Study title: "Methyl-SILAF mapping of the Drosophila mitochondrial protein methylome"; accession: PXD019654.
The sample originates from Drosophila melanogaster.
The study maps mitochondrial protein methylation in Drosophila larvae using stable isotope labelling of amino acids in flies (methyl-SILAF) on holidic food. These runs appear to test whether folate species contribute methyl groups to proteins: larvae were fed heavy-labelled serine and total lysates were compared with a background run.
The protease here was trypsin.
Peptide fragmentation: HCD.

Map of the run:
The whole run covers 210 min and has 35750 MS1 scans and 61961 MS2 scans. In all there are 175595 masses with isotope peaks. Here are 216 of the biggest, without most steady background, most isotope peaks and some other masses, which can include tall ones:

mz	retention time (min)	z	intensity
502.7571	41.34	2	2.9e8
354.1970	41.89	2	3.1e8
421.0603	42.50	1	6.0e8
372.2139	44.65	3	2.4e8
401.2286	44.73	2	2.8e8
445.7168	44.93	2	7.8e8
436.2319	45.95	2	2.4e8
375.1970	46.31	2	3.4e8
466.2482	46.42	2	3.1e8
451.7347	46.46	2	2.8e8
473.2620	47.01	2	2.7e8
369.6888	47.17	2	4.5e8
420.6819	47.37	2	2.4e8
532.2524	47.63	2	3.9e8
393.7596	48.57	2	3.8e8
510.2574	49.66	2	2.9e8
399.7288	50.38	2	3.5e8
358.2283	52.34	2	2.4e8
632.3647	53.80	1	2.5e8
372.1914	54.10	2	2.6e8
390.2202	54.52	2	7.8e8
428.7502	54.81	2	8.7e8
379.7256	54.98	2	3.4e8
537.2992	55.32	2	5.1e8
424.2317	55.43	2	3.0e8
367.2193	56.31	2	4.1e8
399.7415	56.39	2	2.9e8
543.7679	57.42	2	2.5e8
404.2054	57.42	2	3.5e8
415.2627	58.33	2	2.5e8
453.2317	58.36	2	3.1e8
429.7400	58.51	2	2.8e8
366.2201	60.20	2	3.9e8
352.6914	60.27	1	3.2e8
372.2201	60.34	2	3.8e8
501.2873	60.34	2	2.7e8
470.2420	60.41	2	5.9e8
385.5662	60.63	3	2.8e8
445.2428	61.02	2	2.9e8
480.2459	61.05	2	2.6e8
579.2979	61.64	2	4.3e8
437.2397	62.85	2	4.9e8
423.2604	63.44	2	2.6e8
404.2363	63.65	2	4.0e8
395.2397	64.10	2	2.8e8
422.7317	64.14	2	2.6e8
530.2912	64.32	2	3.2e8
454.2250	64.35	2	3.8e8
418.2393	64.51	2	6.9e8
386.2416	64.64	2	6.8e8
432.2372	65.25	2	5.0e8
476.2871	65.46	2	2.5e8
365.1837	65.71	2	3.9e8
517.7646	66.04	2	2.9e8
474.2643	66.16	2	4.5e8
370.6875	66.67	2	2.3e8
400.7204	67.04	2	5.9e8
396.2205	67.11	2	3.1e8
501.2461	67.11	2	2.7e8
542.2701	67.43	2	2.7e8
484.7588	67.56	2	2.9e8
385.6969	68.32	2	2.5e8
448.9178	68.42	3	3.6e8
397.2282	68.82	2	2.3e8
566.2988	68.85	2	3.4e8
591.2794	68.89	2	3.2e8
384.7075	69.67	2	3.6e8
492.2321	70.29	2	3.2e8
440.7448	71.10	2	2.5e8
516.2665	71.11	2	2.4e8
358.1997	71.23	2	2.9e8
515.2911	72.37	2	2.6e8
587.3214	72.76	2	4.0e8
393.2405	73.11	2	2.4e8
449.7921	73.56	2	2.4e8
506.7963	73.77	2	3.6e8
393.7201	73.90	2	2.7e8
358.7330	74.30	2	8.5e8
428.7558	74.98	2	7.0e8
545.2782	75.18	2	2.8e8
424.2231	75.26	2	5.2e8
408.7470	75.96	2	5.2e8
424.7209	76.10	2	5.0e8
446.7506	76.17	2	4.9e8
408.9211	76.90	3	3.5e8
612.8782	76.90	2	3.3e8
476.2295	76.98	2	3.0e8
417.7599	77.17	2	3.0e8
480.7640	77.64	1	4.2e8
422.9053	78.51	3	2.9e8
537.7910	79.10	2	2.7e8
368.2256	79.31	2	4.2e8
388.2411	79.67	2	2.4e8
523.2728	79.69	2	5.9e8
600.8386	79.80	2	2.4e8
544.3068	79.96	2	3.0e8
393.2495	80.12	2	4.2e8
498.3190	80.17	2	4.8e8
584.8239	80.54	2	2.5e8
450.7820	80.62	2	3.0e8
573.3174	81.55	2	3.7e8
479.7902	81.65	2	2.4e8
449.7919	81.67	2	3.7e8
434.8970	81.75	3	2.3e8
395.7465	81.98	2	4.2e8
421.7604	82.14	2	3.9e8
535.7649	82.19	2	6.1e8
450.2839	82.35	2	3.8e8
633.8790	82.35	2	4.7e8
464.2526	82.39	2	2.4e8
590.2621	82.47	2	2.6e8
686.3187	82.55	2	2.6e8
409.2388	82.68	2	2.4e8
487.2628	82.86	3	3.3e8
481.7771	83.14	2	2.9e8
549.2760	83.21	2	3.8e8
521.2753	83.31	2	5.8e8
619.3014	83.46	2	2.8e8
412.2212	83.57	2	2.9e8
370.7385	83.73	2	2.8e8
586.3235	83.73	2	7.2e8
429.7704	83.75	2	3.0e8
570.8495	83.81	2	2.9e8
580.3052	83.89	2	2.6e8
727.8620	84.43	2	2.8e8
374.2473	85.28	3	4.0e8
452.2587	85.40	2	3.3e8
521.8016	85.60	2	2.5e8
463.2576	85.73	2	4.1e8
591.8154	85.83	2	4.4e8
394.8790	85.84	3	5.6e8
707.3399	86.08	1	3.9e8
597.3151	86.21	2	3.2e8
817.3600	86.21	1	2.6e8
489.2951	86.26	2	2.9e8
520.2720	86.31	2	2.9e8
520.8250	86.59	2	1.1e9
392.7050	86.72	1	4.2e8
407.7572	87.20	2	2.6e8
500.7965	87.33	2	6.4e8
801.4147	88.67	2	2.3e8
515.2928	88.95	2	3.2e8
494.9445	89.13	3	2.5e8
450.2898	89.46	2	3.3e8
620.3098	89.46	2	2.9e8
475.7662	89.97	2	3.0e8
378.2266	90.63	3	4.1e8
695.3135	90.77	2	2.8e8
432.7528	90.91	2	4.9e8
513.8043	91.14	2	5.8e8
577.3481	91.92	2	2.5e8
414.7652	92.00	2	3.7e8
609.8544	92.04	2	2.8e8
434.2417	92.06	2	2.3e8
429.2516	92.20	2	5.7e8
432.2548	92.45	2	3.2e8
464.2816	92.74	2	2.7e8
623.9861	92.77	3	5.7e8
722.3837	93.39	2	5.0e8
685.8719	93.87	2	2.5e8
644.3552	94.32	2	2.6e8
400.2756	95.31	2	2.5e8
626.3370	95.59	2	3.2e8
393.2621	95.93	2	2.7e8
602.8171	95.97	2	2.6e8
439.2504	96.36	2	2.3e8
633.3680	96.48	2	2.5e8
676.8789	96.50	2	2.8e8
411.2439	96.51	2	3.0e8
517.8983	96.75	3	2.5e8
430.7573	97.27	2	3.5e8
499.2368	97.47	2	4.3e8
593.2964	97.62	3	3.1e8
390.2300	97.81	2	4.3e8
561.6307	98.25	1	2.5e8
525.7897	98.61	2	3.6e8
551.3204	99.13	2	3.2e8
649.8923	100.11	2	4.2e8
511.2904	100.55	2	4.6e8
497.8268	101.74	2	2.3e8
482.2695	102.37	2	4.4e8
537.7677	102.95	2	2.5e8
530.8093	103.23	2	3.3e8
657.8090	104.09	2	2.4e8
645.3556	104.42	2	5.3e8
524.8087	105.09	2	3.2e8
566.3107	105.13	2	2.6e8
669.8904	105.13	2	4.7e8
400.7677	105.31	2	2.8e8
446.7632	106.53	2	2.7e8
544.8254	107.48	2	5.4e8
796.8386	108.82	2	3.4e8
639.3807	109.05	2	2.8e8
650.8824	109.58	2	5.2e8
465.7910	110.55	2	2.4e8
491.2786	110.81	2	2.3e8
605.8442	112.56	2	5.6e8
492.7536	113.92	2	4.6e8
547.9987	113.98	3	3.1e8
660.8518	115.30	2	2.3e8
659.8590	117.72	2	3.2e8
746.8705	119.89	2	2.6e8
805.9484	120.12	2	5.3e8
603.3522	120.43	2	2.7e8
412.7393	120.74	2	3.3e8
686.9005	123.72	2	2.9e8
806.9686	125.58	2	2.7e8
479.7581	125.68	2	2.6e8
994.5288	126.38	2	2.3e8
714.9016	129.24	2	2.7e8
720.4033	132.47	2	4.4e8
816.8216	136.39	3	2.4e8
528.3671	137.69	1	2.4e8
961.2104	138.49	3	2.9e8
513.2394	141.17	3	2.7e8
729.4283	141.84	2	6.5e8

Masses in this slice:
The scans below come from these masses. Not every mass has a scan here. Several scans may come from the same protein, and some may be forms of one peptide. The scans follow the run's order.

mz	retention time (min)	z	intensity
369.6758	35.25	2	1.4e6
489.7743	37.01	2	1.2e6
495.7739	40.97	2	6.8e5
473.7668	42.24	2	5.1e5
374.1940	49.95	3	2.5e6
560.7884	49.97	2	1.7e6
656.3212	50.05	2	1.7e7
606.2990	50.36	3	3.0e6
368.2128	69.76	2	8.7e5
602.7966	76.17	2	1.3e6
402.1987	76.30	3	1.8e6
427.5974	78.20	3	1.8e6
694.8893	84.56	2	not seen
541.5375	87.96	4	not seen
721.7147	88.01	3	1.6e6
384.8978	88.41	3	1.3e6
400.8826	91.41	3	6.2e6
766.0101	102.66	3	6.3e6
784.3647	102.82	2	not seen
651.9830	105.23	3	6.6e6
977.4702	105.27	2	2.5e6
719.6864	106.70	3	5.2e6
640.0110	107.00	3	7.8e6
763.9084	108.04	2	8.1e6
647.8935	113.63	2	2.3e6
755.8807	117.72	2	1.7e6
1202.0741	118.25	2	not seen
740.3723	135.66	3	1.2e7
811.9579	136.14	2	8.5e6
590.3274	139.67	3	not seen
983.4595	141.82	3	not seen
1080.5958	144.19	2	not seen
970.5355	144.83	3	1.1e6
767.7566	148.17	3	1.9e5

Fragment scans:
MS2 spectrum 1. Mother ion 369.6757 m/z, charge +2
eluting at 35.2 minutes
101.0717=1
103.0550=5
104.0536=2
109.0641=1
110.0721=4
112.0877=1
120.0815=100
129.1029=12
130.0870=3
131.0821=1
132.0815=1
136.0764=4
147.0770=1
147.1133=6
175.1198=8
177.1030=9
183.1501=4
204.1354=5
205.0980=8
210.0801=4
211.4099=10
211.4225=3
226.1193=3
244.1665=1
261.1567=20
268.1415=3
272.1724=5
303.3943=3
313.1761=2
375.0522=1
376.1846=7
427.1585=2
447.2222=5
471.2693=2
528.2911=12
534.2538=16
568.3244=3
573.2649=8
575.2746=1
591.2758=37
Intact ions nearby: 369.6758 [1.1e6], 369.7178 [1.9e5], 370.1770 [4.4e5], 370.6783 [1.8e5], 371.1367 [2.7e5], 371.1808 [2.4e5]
Possible sequences:
* FGSADGGK (0.99)
Protein: Holocytochrome c-type synthase (Cchl, Q9VD55)
Marked peaks: imm(F) 120.0815; y7 591.2758; y3 261.1567; y6 534.2538; y1-H2O 129.1029; a2 177.1030; b2 205.0980; y7-H2O 573.2649; y4 376.1846; y1 147.1133; y5 447.2222; y2 204.1354; y1-NH3 130.0870

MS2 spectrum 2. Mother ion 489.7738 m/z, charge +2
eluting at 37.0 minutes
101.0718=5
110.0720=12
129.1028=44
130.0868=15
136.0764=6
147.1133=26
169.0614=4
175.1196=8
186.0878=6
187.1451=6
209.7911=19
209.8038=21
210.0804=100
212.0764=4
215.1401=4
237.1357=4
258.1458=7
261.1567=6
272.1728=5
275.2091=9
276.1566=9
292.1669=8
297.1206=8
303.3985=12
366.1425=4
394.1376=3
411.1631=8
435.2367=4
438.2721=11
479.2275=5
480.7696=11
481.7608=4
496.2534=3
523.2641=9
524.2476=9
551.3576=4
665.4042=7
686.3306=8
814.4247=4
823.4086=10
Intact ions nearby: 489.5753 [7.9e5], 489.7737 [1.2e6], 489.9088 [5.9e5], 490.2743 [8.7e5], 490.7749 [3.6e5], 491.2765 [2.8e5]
Possible sequences:
* QGQNIYKK (0.99)
Protein: Large ribosomal subunit protein bL27m (mRpL27-RA, B5RJ05)
Marked peaks: y1-H2O 129.1028; y1 147.1133; y1-NH3 130.0868; precursor-H2O++ 480.7696; y3 438.2721; b5-H2O 523.2641; y2 275.2091; b5-NH3 524.2476; b3-NH3 297.1206; b6-H2O 686.3306; b4-NH3 411.1631; y5 665.4042; b2 186.0878; imm(Y) 136.0764; a1 101.0718; y4 551.3576; b2-NH3 169.0614; b7-H2O 814.4247

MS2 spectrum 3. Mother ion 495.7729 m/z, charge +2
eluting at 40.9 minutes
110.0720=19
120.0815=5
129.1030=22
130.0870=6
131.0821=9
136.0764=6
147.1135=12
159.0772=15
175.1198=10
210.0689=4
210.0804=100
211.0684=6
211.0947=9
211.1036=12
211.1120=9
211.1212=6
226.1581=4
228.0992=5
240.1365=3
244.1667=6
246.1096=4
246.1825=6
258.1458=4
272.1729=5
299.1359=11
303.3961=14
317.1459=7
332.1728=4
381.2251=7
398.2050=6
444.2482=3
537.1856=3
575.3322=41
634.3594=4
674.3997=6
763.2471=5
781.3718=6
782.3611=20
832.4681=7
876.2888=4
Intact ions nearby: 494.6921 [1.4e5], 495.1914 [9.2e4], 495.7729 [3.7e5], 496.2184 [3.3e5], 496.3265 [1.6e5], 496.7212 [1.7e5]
Possible sequences:
* SASAVPPHPK (0.99)
Protein: Holocytochrome c-type synthase (Cchl, Q9VD55)
Marked peaks: y5 575.3322; y1-H2O 129.1030; imm(H) 110.0720; b2 159.0772; y1 147.1135; b4-H2O 299.1359; a2 131.0821; y3 381.2251; b4 317.1459; y8 832.4681; y6 674.3997; y2 244.1667; b5-H2O 398.2050; y1-NH3 130.0870; b3-H2O 228.0992; b3 246.1096; internal PPH 332.1728; internal SAV 258.1458; y2-H2O 226.1581; internal SAV-H2O 240.1365

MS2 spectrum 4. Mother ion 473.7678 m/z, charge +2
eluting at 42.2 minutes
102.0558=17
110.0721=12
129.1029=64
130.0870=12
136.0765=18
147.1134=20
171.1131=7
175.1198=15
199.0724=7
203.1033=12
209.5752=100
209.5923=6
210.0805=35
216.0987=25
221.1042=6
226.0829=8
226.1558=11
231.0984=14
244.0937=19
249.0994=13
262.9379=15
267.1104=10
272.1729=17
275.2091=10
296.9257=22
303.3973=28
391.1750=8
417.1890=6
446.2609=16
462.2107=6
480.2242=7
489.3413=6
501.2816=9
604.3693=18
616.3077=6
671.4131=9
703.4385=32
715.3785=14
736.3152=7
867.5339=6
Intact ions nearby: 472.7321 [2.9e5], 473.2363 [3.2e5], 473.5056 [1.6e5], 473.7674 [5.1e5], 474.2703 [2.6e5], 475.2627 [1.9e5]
Possible sequences:
* NEVDTIKK (0.99)
Protein: FI21480p1 (mIF2, Q9VAV2)
Marked peaks: y1-H2O 129.1029; y6 703.4385; a2 216.0987; y1 147.1134; b2 244.0937; y5 604.3693; imm(E) 102.0558; y1-NH3 130.0870; y2 275.2091; b2-H2O 226.0829; y4 489.3413

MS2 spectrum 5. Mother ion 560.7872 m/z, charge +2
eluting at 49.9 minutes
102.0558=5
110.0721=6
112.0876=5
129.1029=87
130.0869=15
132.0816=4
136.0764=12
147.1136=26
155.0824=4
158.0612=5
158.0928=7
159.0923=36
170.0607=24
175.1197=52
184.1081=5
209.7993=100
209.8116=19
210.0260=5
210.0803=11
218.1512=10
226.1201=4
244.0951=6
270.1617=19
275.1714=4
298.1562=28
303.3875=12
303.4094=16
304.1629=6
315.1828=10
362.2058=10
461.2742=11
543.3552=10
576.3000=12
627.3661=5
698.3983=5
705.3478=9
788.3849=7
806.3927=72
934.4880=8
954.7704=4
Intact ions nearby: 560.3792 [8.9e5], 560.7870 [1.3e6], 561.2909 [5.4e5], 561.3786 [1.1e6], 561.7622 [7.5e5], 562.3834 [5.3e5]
Possible sequences:
* WKTEDVSQK (0.99)
Protein: Holocytochrome c-type synthase (Cchl, Q9VD55)
Marked peaks: y1-H2O 129.1029; y7 806.3927; imm(W) 159.0923; b2-NH3 298.1562; y1 147.1136; y1-NH3 130.0869; y5 576.3000; y4 461.2742; y3 362.2058; b2 315.1828; y6 705.3478; y8 934.4880; y7-H2O 788.3849; imm(E) 102.0558; y2 275.1714

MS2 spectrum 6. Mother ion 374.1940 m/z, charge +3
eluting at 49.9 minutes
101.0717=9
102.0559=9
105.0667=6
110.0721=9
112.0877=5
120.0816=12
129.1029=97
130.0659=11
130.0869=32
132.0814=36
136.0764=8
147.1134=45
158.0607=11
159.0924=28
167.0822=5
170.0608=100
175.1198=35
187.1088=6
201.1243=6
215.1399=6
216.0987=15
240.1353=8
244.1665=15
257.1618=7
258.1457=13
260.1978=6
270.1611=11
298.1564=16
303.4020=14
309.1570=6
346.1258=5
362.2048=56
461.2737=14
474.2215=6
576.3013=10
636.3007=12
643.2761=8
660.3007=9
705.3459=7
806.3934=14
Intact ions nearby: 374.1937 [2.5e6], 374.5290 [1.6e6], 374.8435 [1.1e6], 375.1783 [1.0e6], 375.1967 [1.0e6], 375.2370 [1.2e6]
The same neutral mass as scan 5, in a different charge state and at about the same time. Shared peaks include that scan's y1, y3, y4, y5, y6 and y7.
Possible sequences:
* WKTEDVSQK (0.99)
Protein: Holocytochrome c-type synthase (Cchl, Q9VD55)
Marked peaks: y1-H2O 129.1029; y3 362.2048; y1 147.1134; y1-NH3 130.0869; imm(W) 159.0924; b2-NH3 298.1564; y4 461.2737; y7 806.3934; y2-NH3 258.1457; y5 576.3013; b5 660.3007; imm(Q) 101.0717; imm(E) 102.0559; b5-NH3 643.2761; y2-H2O 257.1618; y6 705.3459; internal KTED 474.2215; internal TED 346.1258

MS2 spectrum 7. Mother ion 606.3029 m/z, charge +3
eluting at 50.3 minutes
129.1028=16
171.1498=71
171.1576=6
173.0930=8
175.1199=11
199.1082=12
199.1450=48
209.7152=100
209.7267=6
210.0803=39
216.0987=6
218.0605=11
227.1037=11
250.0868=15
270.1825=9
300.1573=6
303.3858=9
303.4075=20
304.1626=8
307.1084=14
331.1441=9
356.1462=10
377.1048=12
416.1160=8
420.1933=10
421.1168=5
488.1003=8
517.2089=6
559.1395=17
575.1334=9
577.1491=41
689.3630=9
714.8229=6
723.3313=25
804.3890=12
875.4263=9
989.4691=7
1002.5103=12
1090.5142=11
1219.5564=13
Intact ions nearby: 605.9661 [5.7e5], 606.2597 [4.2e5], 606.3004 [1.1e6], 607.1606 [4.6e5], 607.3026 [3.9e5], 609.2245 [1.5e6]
Possible sequences:
* VVATPEETNADEQKER at M+1 (0.99)
Protein: FI21480p1 (mIF2, Q9VAV2)
Marked peaks: a2 171.1498; b2 199.1450; y12++ 723.3313; y10 1219.5564; y6 804.3890; y9 1090.5142; y1 175.1199; internal PEE 356.1462; b3 270.1825; y7 875.4263; y5 689.3630; y2 304.1626; y8 989.4691; y12-NH3++ 714.8229

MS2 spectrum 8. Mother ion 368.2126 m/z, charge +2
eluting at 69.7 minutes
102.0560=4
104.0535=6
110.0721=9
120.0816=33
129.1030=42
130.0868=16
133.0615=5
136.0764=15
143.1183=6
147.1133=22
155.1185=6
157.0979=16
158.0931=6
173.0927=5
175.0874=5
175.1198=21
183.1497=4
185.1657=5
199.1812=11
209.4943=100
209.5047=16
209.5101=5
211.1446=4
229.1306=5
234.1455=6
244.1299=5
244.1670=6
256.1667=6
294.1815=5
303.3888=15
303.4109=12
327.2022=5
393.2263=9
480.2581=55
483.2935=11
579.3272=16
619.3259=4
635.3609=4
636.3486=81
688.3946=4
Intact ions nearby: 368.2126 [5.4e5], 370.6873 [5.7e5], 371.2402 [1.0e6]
Possible sequences:
* VGVSFAR (0.98)
Protein: RH54067p (CG9498, Q8SXE7)
Marked peaks: y6 636.3486; y4 480.2581; a2 129.1030; imm(F) 120.0816; y1 175.1198; b2 157.0979; y5 579.3272; y3 393.2263; b3 256.1667; y1-NH3 158.0931; internal GVS 244.1299; y2-NH3 229.1306; y6-NH3 619.3259

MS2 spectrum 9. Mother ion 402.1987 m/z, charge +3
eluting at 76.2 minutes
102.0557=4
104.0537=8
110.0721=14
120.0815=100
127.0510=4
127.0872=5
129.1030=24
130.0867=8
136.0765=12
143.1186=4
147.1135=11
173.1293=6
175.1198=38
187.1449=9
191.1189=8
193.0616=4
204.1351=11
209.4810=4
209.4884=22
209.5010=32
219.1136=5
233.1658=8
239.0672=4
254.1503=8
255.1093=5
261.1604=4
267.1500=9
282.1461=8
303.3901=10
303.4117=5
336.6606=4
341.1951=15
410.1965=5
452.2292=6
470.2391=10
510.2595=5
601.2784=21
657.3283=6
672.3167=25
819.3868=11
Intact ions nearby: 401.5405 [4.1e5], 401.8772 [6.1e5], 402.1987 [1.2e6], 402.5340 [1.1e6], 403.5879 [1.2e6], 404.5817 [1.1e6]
Possible sequences:
* NGTLFAMEHGK (0.99)
Protein: Large ribosomal subunit protein bL27m (mRpL27-RA, B5RJ05)
Marked peaks: imm(F) 120.0815; y6 672.3167; y1-H2O 129.1030; y5 601.2784; y3 341.1951; imm(H) 110.0721; y1 147.1135; y7 819.3868; y2 204.1351; y4 470.2391; internal LF-CO 233.1658; imm(M) 104.0537; y1-NH3 130.0867; internal FA-CO 191.1189; y4-H2O 452.2292; b3-H2O 255.1093; y7++ 410.1965; internal FA 219.1136; y6++ 336.6606; internal LF 261.1604; imm(E) 102.0557

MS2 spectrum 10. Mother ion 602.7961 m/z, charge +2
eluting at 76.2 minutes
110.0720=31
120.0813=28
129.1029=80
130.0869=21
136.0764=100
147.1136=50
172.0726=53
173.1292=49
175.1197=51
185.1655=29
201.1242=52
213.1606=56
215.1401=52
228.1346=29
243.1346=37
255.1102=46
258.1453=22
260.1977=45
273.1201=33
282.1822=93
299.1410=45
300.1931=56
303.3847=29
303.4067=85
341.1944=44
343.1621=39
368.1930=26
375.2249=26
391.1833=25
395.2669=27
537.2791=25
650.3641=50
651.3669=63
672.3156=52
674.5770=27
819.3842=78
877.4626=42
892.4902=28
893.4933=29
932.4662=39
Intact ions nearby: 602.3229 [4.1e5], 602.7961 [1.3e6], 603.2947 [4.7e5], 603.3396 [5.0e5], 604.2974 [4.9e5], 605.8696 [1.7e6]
The same neutral mass as scan 9, in a different charge state and at about the same time. Recurring here: that scan's y1, y3, y6 and y7.
Possible sequences:
* NGTLFAMEHGK (0.99)
Protein: Large ribosomal subunit protein bL27m (mRpL27-RA, B5RJ05)
Marked peaks: y1-H2O 129.1029; y7 819.3842; b2 172.0726; y6 672.3156; y1 147.1136; b3-H2O 255.1102; y3 341.1944; y8 932.4662; b3 273.1201; imm(H) 110.0720; imm(F) 120.0813; b4-H2O 368.1930; y1-NH3 130.0869

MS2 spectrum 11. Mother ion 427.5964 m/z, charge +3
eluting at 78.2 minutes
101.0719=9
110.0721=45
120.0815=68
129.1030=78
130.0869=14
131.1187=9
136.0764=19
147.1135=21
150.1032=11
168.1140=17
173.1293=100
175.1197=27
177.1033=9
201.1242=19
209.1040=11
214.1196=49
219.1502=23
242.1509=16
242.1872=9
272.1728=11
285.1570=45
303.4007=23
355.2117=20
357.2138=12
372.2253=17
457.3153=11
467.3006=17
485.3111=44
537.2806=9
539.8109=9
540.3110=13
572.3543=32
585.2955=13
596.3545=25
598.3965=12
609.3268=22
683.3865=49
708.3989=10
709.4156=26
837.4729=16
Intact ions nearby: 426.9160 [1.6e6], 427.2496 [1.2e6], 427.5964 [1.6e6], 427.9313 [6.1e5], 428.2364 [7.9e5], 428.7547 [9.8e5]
Possible sequences:
* KGSVLLSGLAHAK (0.99)
Protein: FI21480p1 (mIF2, Q9VAV2)
Marked peaks: y1-H2O 129.1030; y7 683.3865; imm(H) 110.0721; b5 485.3111; y6 596.3545; y1 147.1135; y3 355.2117; y2-NH3 201.1242; b4 372.2253; b5-H2O 467.3006; b2-H2O 168.1140; internal GLA 242.1509; y1-NH3 130.0869; b6 598.3965; internal GSVL 357.2138; a5 457.3153

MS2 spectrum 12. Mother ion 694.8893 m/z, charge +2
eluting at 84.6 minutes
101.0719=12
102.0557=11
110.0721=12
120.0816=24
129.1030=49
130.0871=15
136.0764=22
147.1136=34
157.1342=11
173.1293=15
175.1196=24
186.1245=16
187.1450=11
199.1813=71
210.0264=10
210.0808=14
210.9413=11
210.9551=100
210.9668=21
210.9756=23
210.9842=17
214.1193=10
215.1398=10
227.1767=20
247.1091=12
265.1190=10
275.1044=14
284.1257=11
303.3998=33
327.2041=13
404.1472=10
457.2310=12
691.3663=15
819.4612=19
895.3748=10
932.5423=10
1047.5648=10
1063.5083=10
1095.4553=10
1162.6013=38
Possible sequences:
* LIDDLKEQLSSK (0.99)
Protein: FI21480p1 (mIF2, Q9VAV2)
Marked peaks: a2 199.1813; y1-H2O 129.1030; y10 1162.6013; y1 147.1136; b2 227.1767; y7 819.4612; y6 691.3663; y1-NH3 130.0871; b4 457.2310; imm(Q) 101.0719; imm(E) 102.0557; y8 932.5423; y9 1047.5648

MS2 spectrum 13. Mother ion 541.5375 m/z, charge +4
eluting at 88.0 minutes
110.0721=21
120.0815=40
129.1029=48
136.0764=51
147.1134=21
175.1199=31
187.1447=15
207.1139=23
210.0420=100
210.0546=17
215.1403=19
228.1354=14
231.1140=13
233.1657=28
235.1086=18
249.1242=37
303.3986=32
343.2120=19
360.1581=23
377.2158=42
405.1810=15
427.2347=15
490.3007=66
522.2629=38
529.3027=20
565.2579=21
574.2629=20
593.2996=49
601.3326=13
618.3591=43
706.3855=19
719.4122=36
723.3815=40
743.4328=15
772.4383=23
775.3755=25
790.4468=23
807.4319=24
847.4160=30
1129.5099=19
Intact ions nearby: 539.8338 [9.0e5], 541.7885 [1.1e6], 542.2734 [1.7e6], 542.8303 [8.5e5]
Possible sequences:
* VQDGHHVSEGTILATQLTTR (0.90)
Protein: Large ribosomal subunit protein bL27m (mRpL27-RA, B5RJ05)
Marked peaks: y4 490.3007; y5 618.3591; y3 377.2158; y6 719.4122; y1 175.1199; y7-H2O 772.4383; y7 790.4468; b11-H2O++ 565.2579; imm(H) 110.0721; b11++ 574.2629; b11-H2O 1129.5099; b2 228.1354; y5-NH3 601.3326

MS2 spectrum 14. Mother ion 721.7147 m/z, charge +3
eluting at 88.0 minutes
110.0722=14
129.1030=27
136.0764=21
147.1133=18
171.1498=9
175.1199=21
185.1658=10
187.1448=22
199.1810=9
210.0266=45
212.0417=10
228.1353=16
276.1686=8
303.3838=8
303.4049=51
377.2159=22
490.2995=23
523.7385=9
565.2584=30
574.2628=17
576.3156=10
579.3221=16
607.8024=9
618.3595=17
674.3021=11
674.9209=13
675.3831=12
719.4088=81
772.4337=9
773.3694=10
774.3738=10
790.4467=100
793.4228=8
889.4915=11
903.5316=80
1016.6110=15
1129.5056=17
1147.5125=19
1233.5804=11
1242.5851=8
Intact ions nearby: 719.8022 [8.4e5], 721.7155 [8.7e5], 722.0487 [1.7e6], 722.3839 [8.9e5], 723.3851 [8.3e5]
Same neutral mass as scan 13, in a different charge state and at about the same time. Shared peaks include scan 13's b2, b11++, y1, y3, y4, y5, y6 and y7.
Possible sequences:
* VQDGHHVSEGTILATQLTTR (0.99)
Protein: Large ribosomal subunit protein bL27m (mRpL27-RA, B5RJ05)
Marked peaks: y7 790.4467; y6 719.4088; y8 903.5316; b11-H2O++ 565.2584; y4 490.2995; y3 377.2159; y1 175.1199; b11 1147.5125; b11-H2O 1129.5056; y5 618.3595; b11++ 574.2628; b2 228.1353; y9 1016.6110; imm(H) 110.0722; b6 674.3021; b7 13C 774.3738; b7 773.3694; b10++ 523.7385; y7-H2O 772.4337; y2 276.1686; b12-H2O 1242.5851

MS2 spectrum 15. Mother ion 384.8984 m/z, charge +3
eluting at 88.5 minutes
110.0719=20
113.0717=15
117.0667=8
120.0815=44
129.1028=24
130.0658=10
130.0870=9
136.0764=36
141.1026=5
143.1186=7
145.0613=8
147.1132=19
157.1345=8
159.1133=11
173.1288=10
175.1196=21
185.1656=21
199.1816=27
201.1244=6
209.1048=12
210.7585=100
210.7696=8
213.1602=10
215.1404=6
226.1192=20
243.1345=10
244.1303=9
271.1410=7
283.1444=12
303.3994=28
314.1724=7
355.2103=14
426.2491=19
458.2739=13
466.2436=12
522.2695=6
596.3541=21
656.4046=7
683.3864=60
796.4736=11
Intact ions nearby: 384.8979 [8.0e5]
Against scan 11, this peptide measures about 128.09 Da lighter. The peaks in common include scan 11's y1, y3, y6 and y7. Shifted by that mass: that scan's b4 to 244.1303 (b3 here).
Possible sequences:
* GSVLLSGLAHAK (0.99)
Protein: FI21480p1 (mIF2, Q9VAV2)
Marked peaks: y7 683.3864; y1-H2O 129.1028; y6 596.3541; imm(H) 110.0719; b3-H2O 226.1192; y4 426.2491; y1 147.1132; y3 355.2103; y8 796.4736; y1-NH3 130.0870; b3 244.1303; a2 117.0667; b2 145.0613; y2-NH3 201.1244

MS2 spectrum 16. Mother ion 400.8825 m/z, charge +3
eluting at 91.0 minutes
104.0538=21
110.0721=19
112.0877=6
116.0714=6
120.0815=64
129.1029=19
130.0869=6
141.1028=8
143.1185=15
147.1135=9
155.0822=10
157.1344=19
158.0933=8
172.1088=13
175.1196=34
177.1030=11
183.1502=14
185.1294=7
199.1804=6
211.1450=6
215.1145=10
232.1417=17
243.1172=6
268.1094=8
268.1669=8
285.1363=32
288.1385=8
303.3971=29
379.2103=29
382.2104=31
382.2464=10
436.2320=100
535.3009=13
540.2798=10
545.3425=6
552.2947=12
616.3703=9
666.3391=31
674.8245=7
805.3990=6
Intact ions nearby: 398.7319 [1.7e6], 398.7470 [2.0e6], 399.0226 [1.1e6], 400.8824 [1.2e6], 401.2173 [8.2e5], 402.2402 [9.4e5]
Possible sequences:
* FHPGLNVGFGR (0.99)
Protein: Large ribosomal subunit protein bL27m (mRpL27-RA, B5RJ05)
Marked peaks: y4 436.2320; imm(F) 120.0815; y1 175.1196; b2 285.1363; internal PGLN 382.2104; b6 666.3391; y3 379.2103; imm(H) 110.0721; y2 232.1417; y5 535.3009; b5 552.2947; y2-NH3 215.1145; internal PG 155.0822; internal PGL 268.1669; y1-NH3 158.0933; b8-NH3 805.3990; imm(R-NH3) 112.0877

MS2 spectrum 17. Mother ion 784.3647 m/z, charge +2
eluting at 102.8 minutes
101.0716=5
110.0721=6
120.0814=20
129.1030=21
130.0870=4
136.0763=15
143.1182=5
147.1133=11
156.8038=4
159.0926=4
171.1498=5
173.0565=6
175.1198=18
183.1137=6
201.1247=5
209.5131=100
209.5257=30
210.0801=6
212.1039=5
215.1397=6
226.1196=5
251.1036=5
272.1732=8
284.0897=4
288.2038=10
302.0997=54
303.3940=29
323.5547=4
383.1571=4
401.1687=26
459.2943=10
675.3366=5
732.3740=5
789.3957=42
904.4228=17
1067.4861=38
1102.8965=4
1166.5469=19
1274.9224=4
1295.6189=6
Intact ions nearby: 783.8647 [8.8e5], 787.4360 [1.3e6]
Possible sequences:
* DGEVVYDGPLESMR at M+1 (0.99)
Protein: FI21480p1 (mIF2, Q9VAV2)
Marked peaks: b3 302.0997; y7 789.3957; y9 1067.4861; b4 401.1687; y10 1166.5469; y1 175.1198; y8 904.4228; imm(Y) 136.0763; b2 173.0565; y6 732.3740; b4-H2O 383.1571; b3-H2O 284.0897

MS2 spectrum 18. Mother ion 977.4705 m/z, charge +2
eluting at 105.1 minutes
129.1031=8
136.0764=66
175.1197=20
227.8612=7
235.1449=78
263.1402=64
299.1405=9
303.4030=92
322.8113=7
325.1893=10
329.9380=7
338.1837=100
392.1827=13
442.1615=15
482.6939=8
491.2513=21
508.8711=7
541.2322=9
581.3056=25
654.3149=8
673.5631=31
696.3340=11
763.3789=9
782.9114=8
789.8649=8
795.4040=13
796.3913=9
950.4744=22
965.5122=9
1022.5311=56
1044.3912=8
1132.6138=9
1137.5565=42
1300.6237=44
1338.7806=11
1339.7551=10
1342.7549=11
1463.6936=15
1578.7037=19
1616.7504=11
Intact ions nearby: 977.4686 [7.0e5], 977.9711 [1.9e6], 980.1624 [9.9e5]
Possible sequences:
* YVIDYYDGGLVDKDYR (0.99)
Protein: Holocytochrome c-type synthase (Cchl, Q9VD55)
Marked peaks: y2 338.1837; a2 235.1449; imm(Y) 136.0764; b2 263.1402; y9 1022.5311; y11 1300.6237; y10 1137.5565; y4 581.3056; b4 491.2513; y1 175.1197; y13 1578.7037; y12 1463.6936; internal DYY 442.1615; y6 795.4040; internal IDY 392.1827; b14 1616.7504; y5 696.3340; y8 965.5122; b5 654.3149; y13++ 789.8649

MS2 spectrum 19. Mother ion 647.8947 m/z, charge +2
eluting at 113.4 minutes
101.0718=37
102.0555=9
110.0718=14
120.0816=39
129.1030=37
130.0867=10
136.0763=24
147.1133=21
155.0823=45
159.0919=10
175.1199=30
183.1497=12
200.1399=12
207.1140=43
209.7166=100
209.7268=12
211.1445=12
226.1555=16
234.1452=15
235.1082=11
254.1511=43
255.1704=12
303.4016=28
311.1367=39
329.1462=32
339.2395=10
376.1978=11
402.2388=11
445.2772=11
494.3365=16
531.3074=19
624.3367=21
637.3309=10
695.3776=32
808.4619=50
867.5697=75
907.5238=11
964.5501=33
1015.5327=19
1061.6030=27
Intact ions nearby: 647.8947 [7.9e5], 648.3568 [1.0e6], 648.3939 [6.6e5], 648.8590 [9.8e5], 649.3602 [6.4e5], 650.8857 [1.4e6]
Possible sequences:
* EAQVPIIVALNK (0.90)
Protein: FI21480p1 (mIF2, Q9VAV2)
Marked peaks: y8 867.5697; b3-H2O 311.1367; imm(Q) 101.0718; y1-H2O 129.1030; b3 329.1462; y1 147.1133; y4 445.2772; y1-NH3 130.0867; a1 102.0555
Another precursor seems to contribute: SFPGVLAYNISK/2 at m/z 648.36, with y2 234.1452; b2 235.1082; y5 624.3367; y7 808.4619; y8 907.5238; y9 964.5501; y10 1061.6030

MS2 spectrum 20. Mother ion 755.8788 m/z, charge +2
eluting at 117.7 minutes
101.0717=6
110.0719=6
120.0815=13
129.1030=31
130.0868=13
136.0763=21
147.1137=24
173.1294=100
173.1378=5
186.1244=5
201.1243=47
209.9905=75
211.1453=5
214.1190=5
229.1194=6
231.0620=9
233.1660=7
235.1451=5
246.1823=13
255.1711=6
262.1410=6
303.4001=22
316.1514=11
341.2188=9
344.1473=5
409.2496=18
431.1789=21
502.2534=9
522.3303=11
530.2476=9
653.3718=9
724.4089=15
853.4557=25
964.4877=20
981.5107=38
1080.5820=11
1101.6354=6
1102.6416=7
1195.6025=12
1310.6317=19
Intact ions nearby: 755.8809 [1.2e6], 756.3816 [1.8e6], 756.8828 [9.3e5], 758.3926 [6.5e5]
Possible sequences:
* SLDDVQEAMLYVK (0.99)
Protein: FI21480p1 (mIF2, Q9VAV2)
Marked peaks: a2 173.1294; b2 201.1243; y8 981.5107; y1-H2O 129.1030; y7 853.4557; y1 147.1137; imm(Y) 136.0763; b4 431.1789; y8-NH3 964.4877; y11 1310.6317; y3 409.2496; y6 724.4089; y1-NH3 130.0868; y2 246.1823; y10 1195.6025; b3 316.1514; y9 1080.5820; y4 522.3303; internal DD 231.0620; a5 502.2534; y5 653.3718; b5 530.2476; imm(Q) 101.0717; internal LD 229.1194; internal LDD 344.1473

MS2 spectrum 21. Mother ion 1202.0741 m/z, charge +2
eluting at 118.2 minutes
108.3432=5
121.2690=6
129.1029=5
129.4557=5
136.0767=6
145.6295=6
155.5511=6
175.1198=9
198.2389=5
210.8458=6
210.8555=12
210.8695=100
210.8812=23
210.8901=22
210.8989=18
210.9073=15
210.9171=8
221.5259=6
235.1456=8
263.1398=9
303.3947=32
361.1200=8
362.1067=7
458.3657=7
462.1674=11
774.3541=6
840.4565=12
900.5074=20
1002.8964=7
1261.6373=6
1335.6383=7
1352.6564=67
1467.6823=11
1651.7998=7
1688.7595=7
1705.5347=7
Possible sequences:
* VYVTC[Carbamidomethyl]EAIDPNWDHTWIQR (0.90)
Protein: Large ribosomal subunit protein bL27m (mRpL27-RA, B5RJ05)
Marked peaks: y10 1352.6564; y6 840.4565; internal TC[Carbamidomethyl]EA 462.1674; y11 1467.6823; b2 263.1398; y1 175.1198; a2 235.1456; internal C[Carbamidomethyl]EA 361.1200; y10-NH3 1335.6383; y13 1651.7998; imm(Y) 136.0767

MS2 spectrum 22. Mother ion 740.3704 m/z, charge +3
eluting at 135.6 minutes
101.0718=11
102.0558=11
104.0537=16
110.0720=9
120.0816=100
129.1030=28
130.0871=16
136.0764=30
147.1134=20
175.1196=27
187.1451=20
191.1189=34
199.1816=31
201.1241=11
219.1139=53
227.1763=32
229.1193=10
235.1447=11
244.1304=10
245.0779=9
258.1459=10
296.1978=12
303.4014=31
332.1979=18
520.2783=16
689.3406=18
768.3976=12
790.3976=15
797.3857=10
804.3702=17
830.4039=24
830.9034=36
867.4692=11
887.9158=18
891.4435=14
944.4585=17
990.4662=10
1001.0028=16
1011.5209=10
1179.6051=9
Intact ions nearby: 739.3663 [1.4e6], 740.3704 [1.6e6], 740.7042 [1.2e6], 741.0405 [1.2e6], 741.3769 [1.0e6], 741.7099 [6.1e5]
Possible sequences:
* FALLDVRPAMDSVDNVWDR (0.90)
Protein: Holocytochrome c-type synthase (Cchl, Q9VD55)
Marked peaks: imm(F) 120.0816; b2 219.1139; y14++ 13C 830.9034; a2 191.1189; internal LL 227.1763; internal LL-CO 199.1816; y1 175.1196; y14++ 830.4039; y5 689.3406; y15++ 887.9158; b3 332.1979; y16++ 944.4585; y6 804.3702; imm(M) 104.0537; y17++ 1001.0028; internal LD-CO 201.1241; internal LD 229.1193; y8 990.4662

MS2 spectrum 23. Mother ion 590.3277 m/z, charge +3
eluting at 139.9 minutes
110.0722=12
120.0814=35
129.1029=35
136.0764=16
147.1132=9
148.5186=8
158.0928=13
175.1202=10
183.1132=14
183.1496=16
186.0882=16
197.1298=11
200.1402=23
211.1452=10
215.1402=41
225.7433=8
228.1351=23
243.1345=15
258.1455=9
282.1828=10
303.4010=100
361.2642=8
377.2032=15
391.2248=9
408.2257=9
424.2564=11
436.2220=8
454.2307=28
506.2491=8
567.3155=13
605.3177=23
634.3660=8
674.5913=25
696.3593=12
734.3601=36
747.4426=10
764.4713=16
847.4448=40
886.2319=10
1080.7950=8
Possible sequences:
* ELPLAGDLILEVETEK (0.99)
Protein: FI21480p1 (mIF2, Q9VAV2)
Marked peaks: a2 215.1402; y7 847.4448; y6 734.3601; y1-H2O 129.1029; internal PLAGD 454.2307; y5 605.3177; y3 377.2032; b2 243.1345; internal PLAGDL 567.3155; b7 696.3593; internal PLA 282.1828; y2-H2O 258.1455; y1 147.1132; y4 506.2491

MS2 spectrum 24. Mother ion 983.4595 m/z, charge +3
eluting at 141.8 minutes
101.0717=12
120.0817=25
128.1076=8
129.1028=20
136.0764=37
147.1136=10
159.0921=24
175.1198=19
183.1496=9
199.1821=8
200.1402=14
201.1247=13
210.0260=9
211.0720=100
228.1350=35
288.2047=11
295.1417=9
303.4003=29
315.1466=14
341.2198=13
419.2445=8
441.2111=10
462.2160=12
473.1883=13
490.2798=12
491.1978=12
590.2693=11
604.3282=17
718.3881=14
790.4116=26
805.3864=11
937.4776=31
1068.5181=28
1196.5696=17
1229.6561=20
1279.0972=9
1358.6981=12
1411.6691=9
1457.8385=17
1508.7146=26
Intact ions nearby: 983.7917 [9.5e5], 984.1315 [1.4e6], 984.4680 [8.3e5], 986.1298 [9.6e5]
Possible sequences:
* VTEDGSVQFWQYPSQQMFWNAMLR (0.99)
Protein: Holocytochrome c-type synthase (Cchl, Q9VD55)
Marked peaks: imm(Y) 136.0764; internal VQ 228.1350; y7 937.4776; y8 1068.5181; y12 1508.7146; y6 790.4116; imm(F) 120.0817; imm(W) 159.0921; y1 175.1198; y5 604.3282; y9 1196.5696; internal WQ 315.1466; internal VQ-CO 200.1402; b2 201.1247; y4 490.2798; imm(Q) 101.0717; internal QFW 462.2160; y2 288.2047; internal PSQQ 441.2111; y11 1411.6691; y3 419.2445

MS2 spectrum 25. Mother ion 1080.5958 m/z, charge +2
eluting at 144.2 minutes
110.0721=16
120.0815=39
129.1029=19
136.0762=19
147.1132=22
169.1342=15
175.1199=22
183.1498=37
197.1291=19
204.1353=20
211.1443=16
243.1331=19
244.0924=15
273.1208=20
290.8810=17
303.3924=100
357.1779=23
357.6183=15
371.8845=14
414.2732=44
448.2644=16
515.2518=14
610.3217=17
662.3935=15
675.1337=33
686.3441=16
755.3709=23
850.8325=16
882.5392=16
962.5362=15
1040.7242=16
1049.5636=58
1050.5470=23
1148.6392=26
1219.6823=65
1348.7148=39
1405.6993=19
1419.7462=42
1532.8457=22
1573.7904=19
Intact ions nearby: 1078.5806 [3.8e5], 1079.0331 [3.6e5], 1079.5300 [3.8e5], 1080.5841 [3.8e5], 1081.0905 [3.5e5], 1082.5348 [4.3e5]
Possible sequences:
* GTNLELLAEAVSTQATLMGLK (0.90)
Protein: FI21480p1 (mIF2, Q9VAV2)
Marked peaks: y12 1219.6823; y10 1049.5636; y14 1419.7462; y13 1348.7148; y11 1148.6392; internal NLE 357.1779; y1 147.1132; y15 1532.8457; b3 273.1208; y1-H2O 129.1029; b6-H2O 610.3217; y4 448.2644; y6 662.3935; y9 962.5362; b5 515.2518

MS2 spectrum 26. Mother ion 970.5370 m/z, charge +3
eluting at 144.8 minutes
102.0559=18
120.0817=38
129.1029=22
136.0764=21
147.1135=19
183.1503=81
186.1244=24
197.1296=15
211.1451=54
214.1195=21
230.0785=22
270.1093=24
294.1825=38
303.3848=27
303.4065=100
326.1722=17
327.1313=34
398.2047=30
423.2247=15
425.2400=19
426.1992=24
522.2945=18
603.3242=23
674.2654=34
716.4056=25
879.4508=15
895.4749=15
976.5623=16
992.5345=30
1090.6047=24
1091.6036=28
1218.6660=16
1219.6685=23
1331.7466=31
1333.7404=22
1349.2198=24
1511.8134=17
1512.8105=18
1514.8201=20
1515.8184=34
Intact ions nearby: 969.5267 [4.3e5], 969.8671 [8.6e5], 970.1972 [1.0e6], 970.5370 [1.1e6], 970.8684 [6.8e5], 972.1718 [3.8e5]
Possible sequences:
* LPPVEVEEVLGEANVLQNFLINEGRK at M+3 (0.80)
* LPPVEVEEVLGEAN[Deamidated]VLQNFLINEGRK at M+2 (0.05)
Protein: FI21480p1 (mIF2, Q9VAV2)
Marked peaks for the leading candidate: a2 183.1503; b2 211.1451; imm(F) 120.0817; internal PPV 294.1825; y11 1331.7466; b9 992.5345; y9 13C 1091.6036; y6 716.4056; y9 1090.6047; y5 603.3242; y10 13C 1219.6685; y1-H2O 129.1029; y1 147.1135; internal PVEV 425.2400; imm(E) 102.0559; internal PPVEV 522.2945; internal PVE 326.1722; y10 1218.6660; y8 976.5623; internal PPVE 423.2247

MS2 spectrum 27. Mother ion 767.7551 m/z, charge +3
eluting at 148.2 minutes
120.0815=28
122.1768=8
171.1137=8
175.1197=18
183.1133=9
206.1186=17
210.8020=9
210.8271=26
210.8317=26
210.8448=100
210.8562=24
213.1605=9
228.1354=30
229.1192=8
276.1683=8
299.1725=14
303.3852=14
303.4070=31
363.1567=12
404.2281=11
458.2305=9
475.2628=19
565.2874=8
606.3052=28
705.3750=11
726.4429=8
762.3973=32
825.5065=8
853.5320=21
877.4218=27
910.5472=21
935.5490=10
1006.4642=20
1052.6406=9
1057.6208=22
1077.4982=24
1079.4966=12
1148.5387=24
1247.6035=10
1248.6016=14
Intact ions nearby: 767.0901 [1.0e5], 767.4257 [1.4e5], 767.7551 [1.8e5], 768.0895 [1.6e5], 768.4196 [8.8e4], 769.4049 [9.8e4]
Possible sequences:
* GAVATDIIVLVVAAEDGVMAQTR at M+2 (0.99)
Protein: FI21480p1 (mIF2, Q9VAV2)
Marked peaks: y7 762.3973; b3 228.1354; y5 606.3052; y8 877.4218; y10 1077.4982; y11 1148.5387; y9 1006.4642; y4 475.2628; y1 175.1197; b4 299.1725; y12 13C 1248.6016; y3 404.2281; y6 705.3750; b10-H2O 935.5490; y12 1247.6035; internal IV 213.1605; b11 1052.6406; y2 276.1683; internal DI 229.1192; internal AV 171.1137

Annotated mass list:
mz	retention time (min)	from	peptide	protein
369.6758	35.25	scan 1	FGSADGGK	Cchl
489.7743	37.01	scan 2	QGQNIYKK	mRpL27-RA
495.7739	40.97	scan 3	SASAVPPHPK	Cchl
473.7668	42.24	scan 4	NEVDTIKK	mIF2
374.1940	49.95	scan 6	WKTEDVSQK	Cchl
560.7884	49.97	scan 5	WKTEDVSQK	Cchl
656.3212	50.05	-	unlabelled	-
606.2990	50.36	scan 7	VVATPEETNADEQKER at M+1	mIF2
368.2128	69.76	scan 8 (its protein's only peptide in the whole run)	VGVSFAR	RH54067p (Q8SXE7) (rests on one peptide)
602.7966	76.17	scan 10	NGTLFAMEHGK	mRpL27-RA
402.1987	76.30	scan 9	NGTLFAMEHGK	mRpL27-RA
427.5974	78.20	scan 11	KGSVLLSGLAHAK	mIF2
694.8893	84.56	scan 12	LIDDLKEQLSSK	mIF2
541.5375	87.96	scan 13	VQDGHHVSEGTILATQLTTR	mRpL27-RA
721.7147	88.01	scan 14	VQDGHHVSEGTILATQLTTR	mRpL27-RA
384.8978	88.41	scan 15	GSVLLSGLAHAK	mIF2
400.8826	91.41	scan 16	FHPGLNVGFGR	mRpL27-RA
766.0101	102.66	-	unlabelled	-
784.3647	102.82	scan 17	DGEVVYDGPLESMR at M+1	mIF2
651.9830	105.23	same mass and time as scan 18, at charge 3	YVIDYYDGGLVDKDYR	Cchl
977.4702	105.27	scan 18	YVIDYYDGGLVDKDYR	Cchl
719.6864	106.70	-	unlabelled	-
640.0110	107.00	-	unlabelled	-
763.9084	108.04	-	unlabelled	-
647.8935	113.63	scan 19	EAQVPIIVALNK	mIF2
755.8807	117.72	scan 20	SLDDVQEAMLYVK	mIF2
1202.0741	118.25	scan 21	VYVTC[Carbamidomethyl]EAIDPNWDHTWIQR	mRpL27-RA
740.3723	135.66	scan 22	FALLDVRPAMDSVDNVWDR	Cchl
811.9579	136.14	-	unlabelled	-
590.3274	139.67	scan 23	ELPLAGDLILEVETEK	mIF2
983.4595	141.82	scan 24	VTEDGSVQFWQYPSQQMFWNAMLR	Cchl
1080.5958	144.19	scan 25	GTNLELLAEAVSTQATLMGLK	mIF2
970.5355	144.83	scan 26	LPPVEVEEVLGEANVLQNFLINEGRK at M+3 (uncertain)	mIF2
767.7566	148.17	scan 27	GAVATDIIVLVVAAEDGVMAQTR at M+2	mIF2

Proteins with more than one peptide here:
- Scans 1, 3, 5, 6, 18, 22 and 24: 6 peptides of Holocytochrome c-type synthase (Cchl, Q9VD55). These scans cover residues 46-55, 104-127, 132-140, 218-252 and 268-275 of its 281 residues.
- Scans 2, 9, 10, 13, 14, 16 and 21: 5 peptides of Large ribosomal subunit protein bL27m (mRpL27-RA, B5RJ05). These scans cover residues 65-125 and 131-138 of its 157 residues.
- Scans 4, 7, 11, 12, 15, 17, 19, 20, 23, 25, 26 and 27: 12 peptides of FI21480p1 (mIF2, Q9VAV2). These scans cover residues 88-100, 130-145, 230-252, 260-271, 310-330, 365-377, 405-420, 571-608, 633-646 and 650-657 of its 696 residues.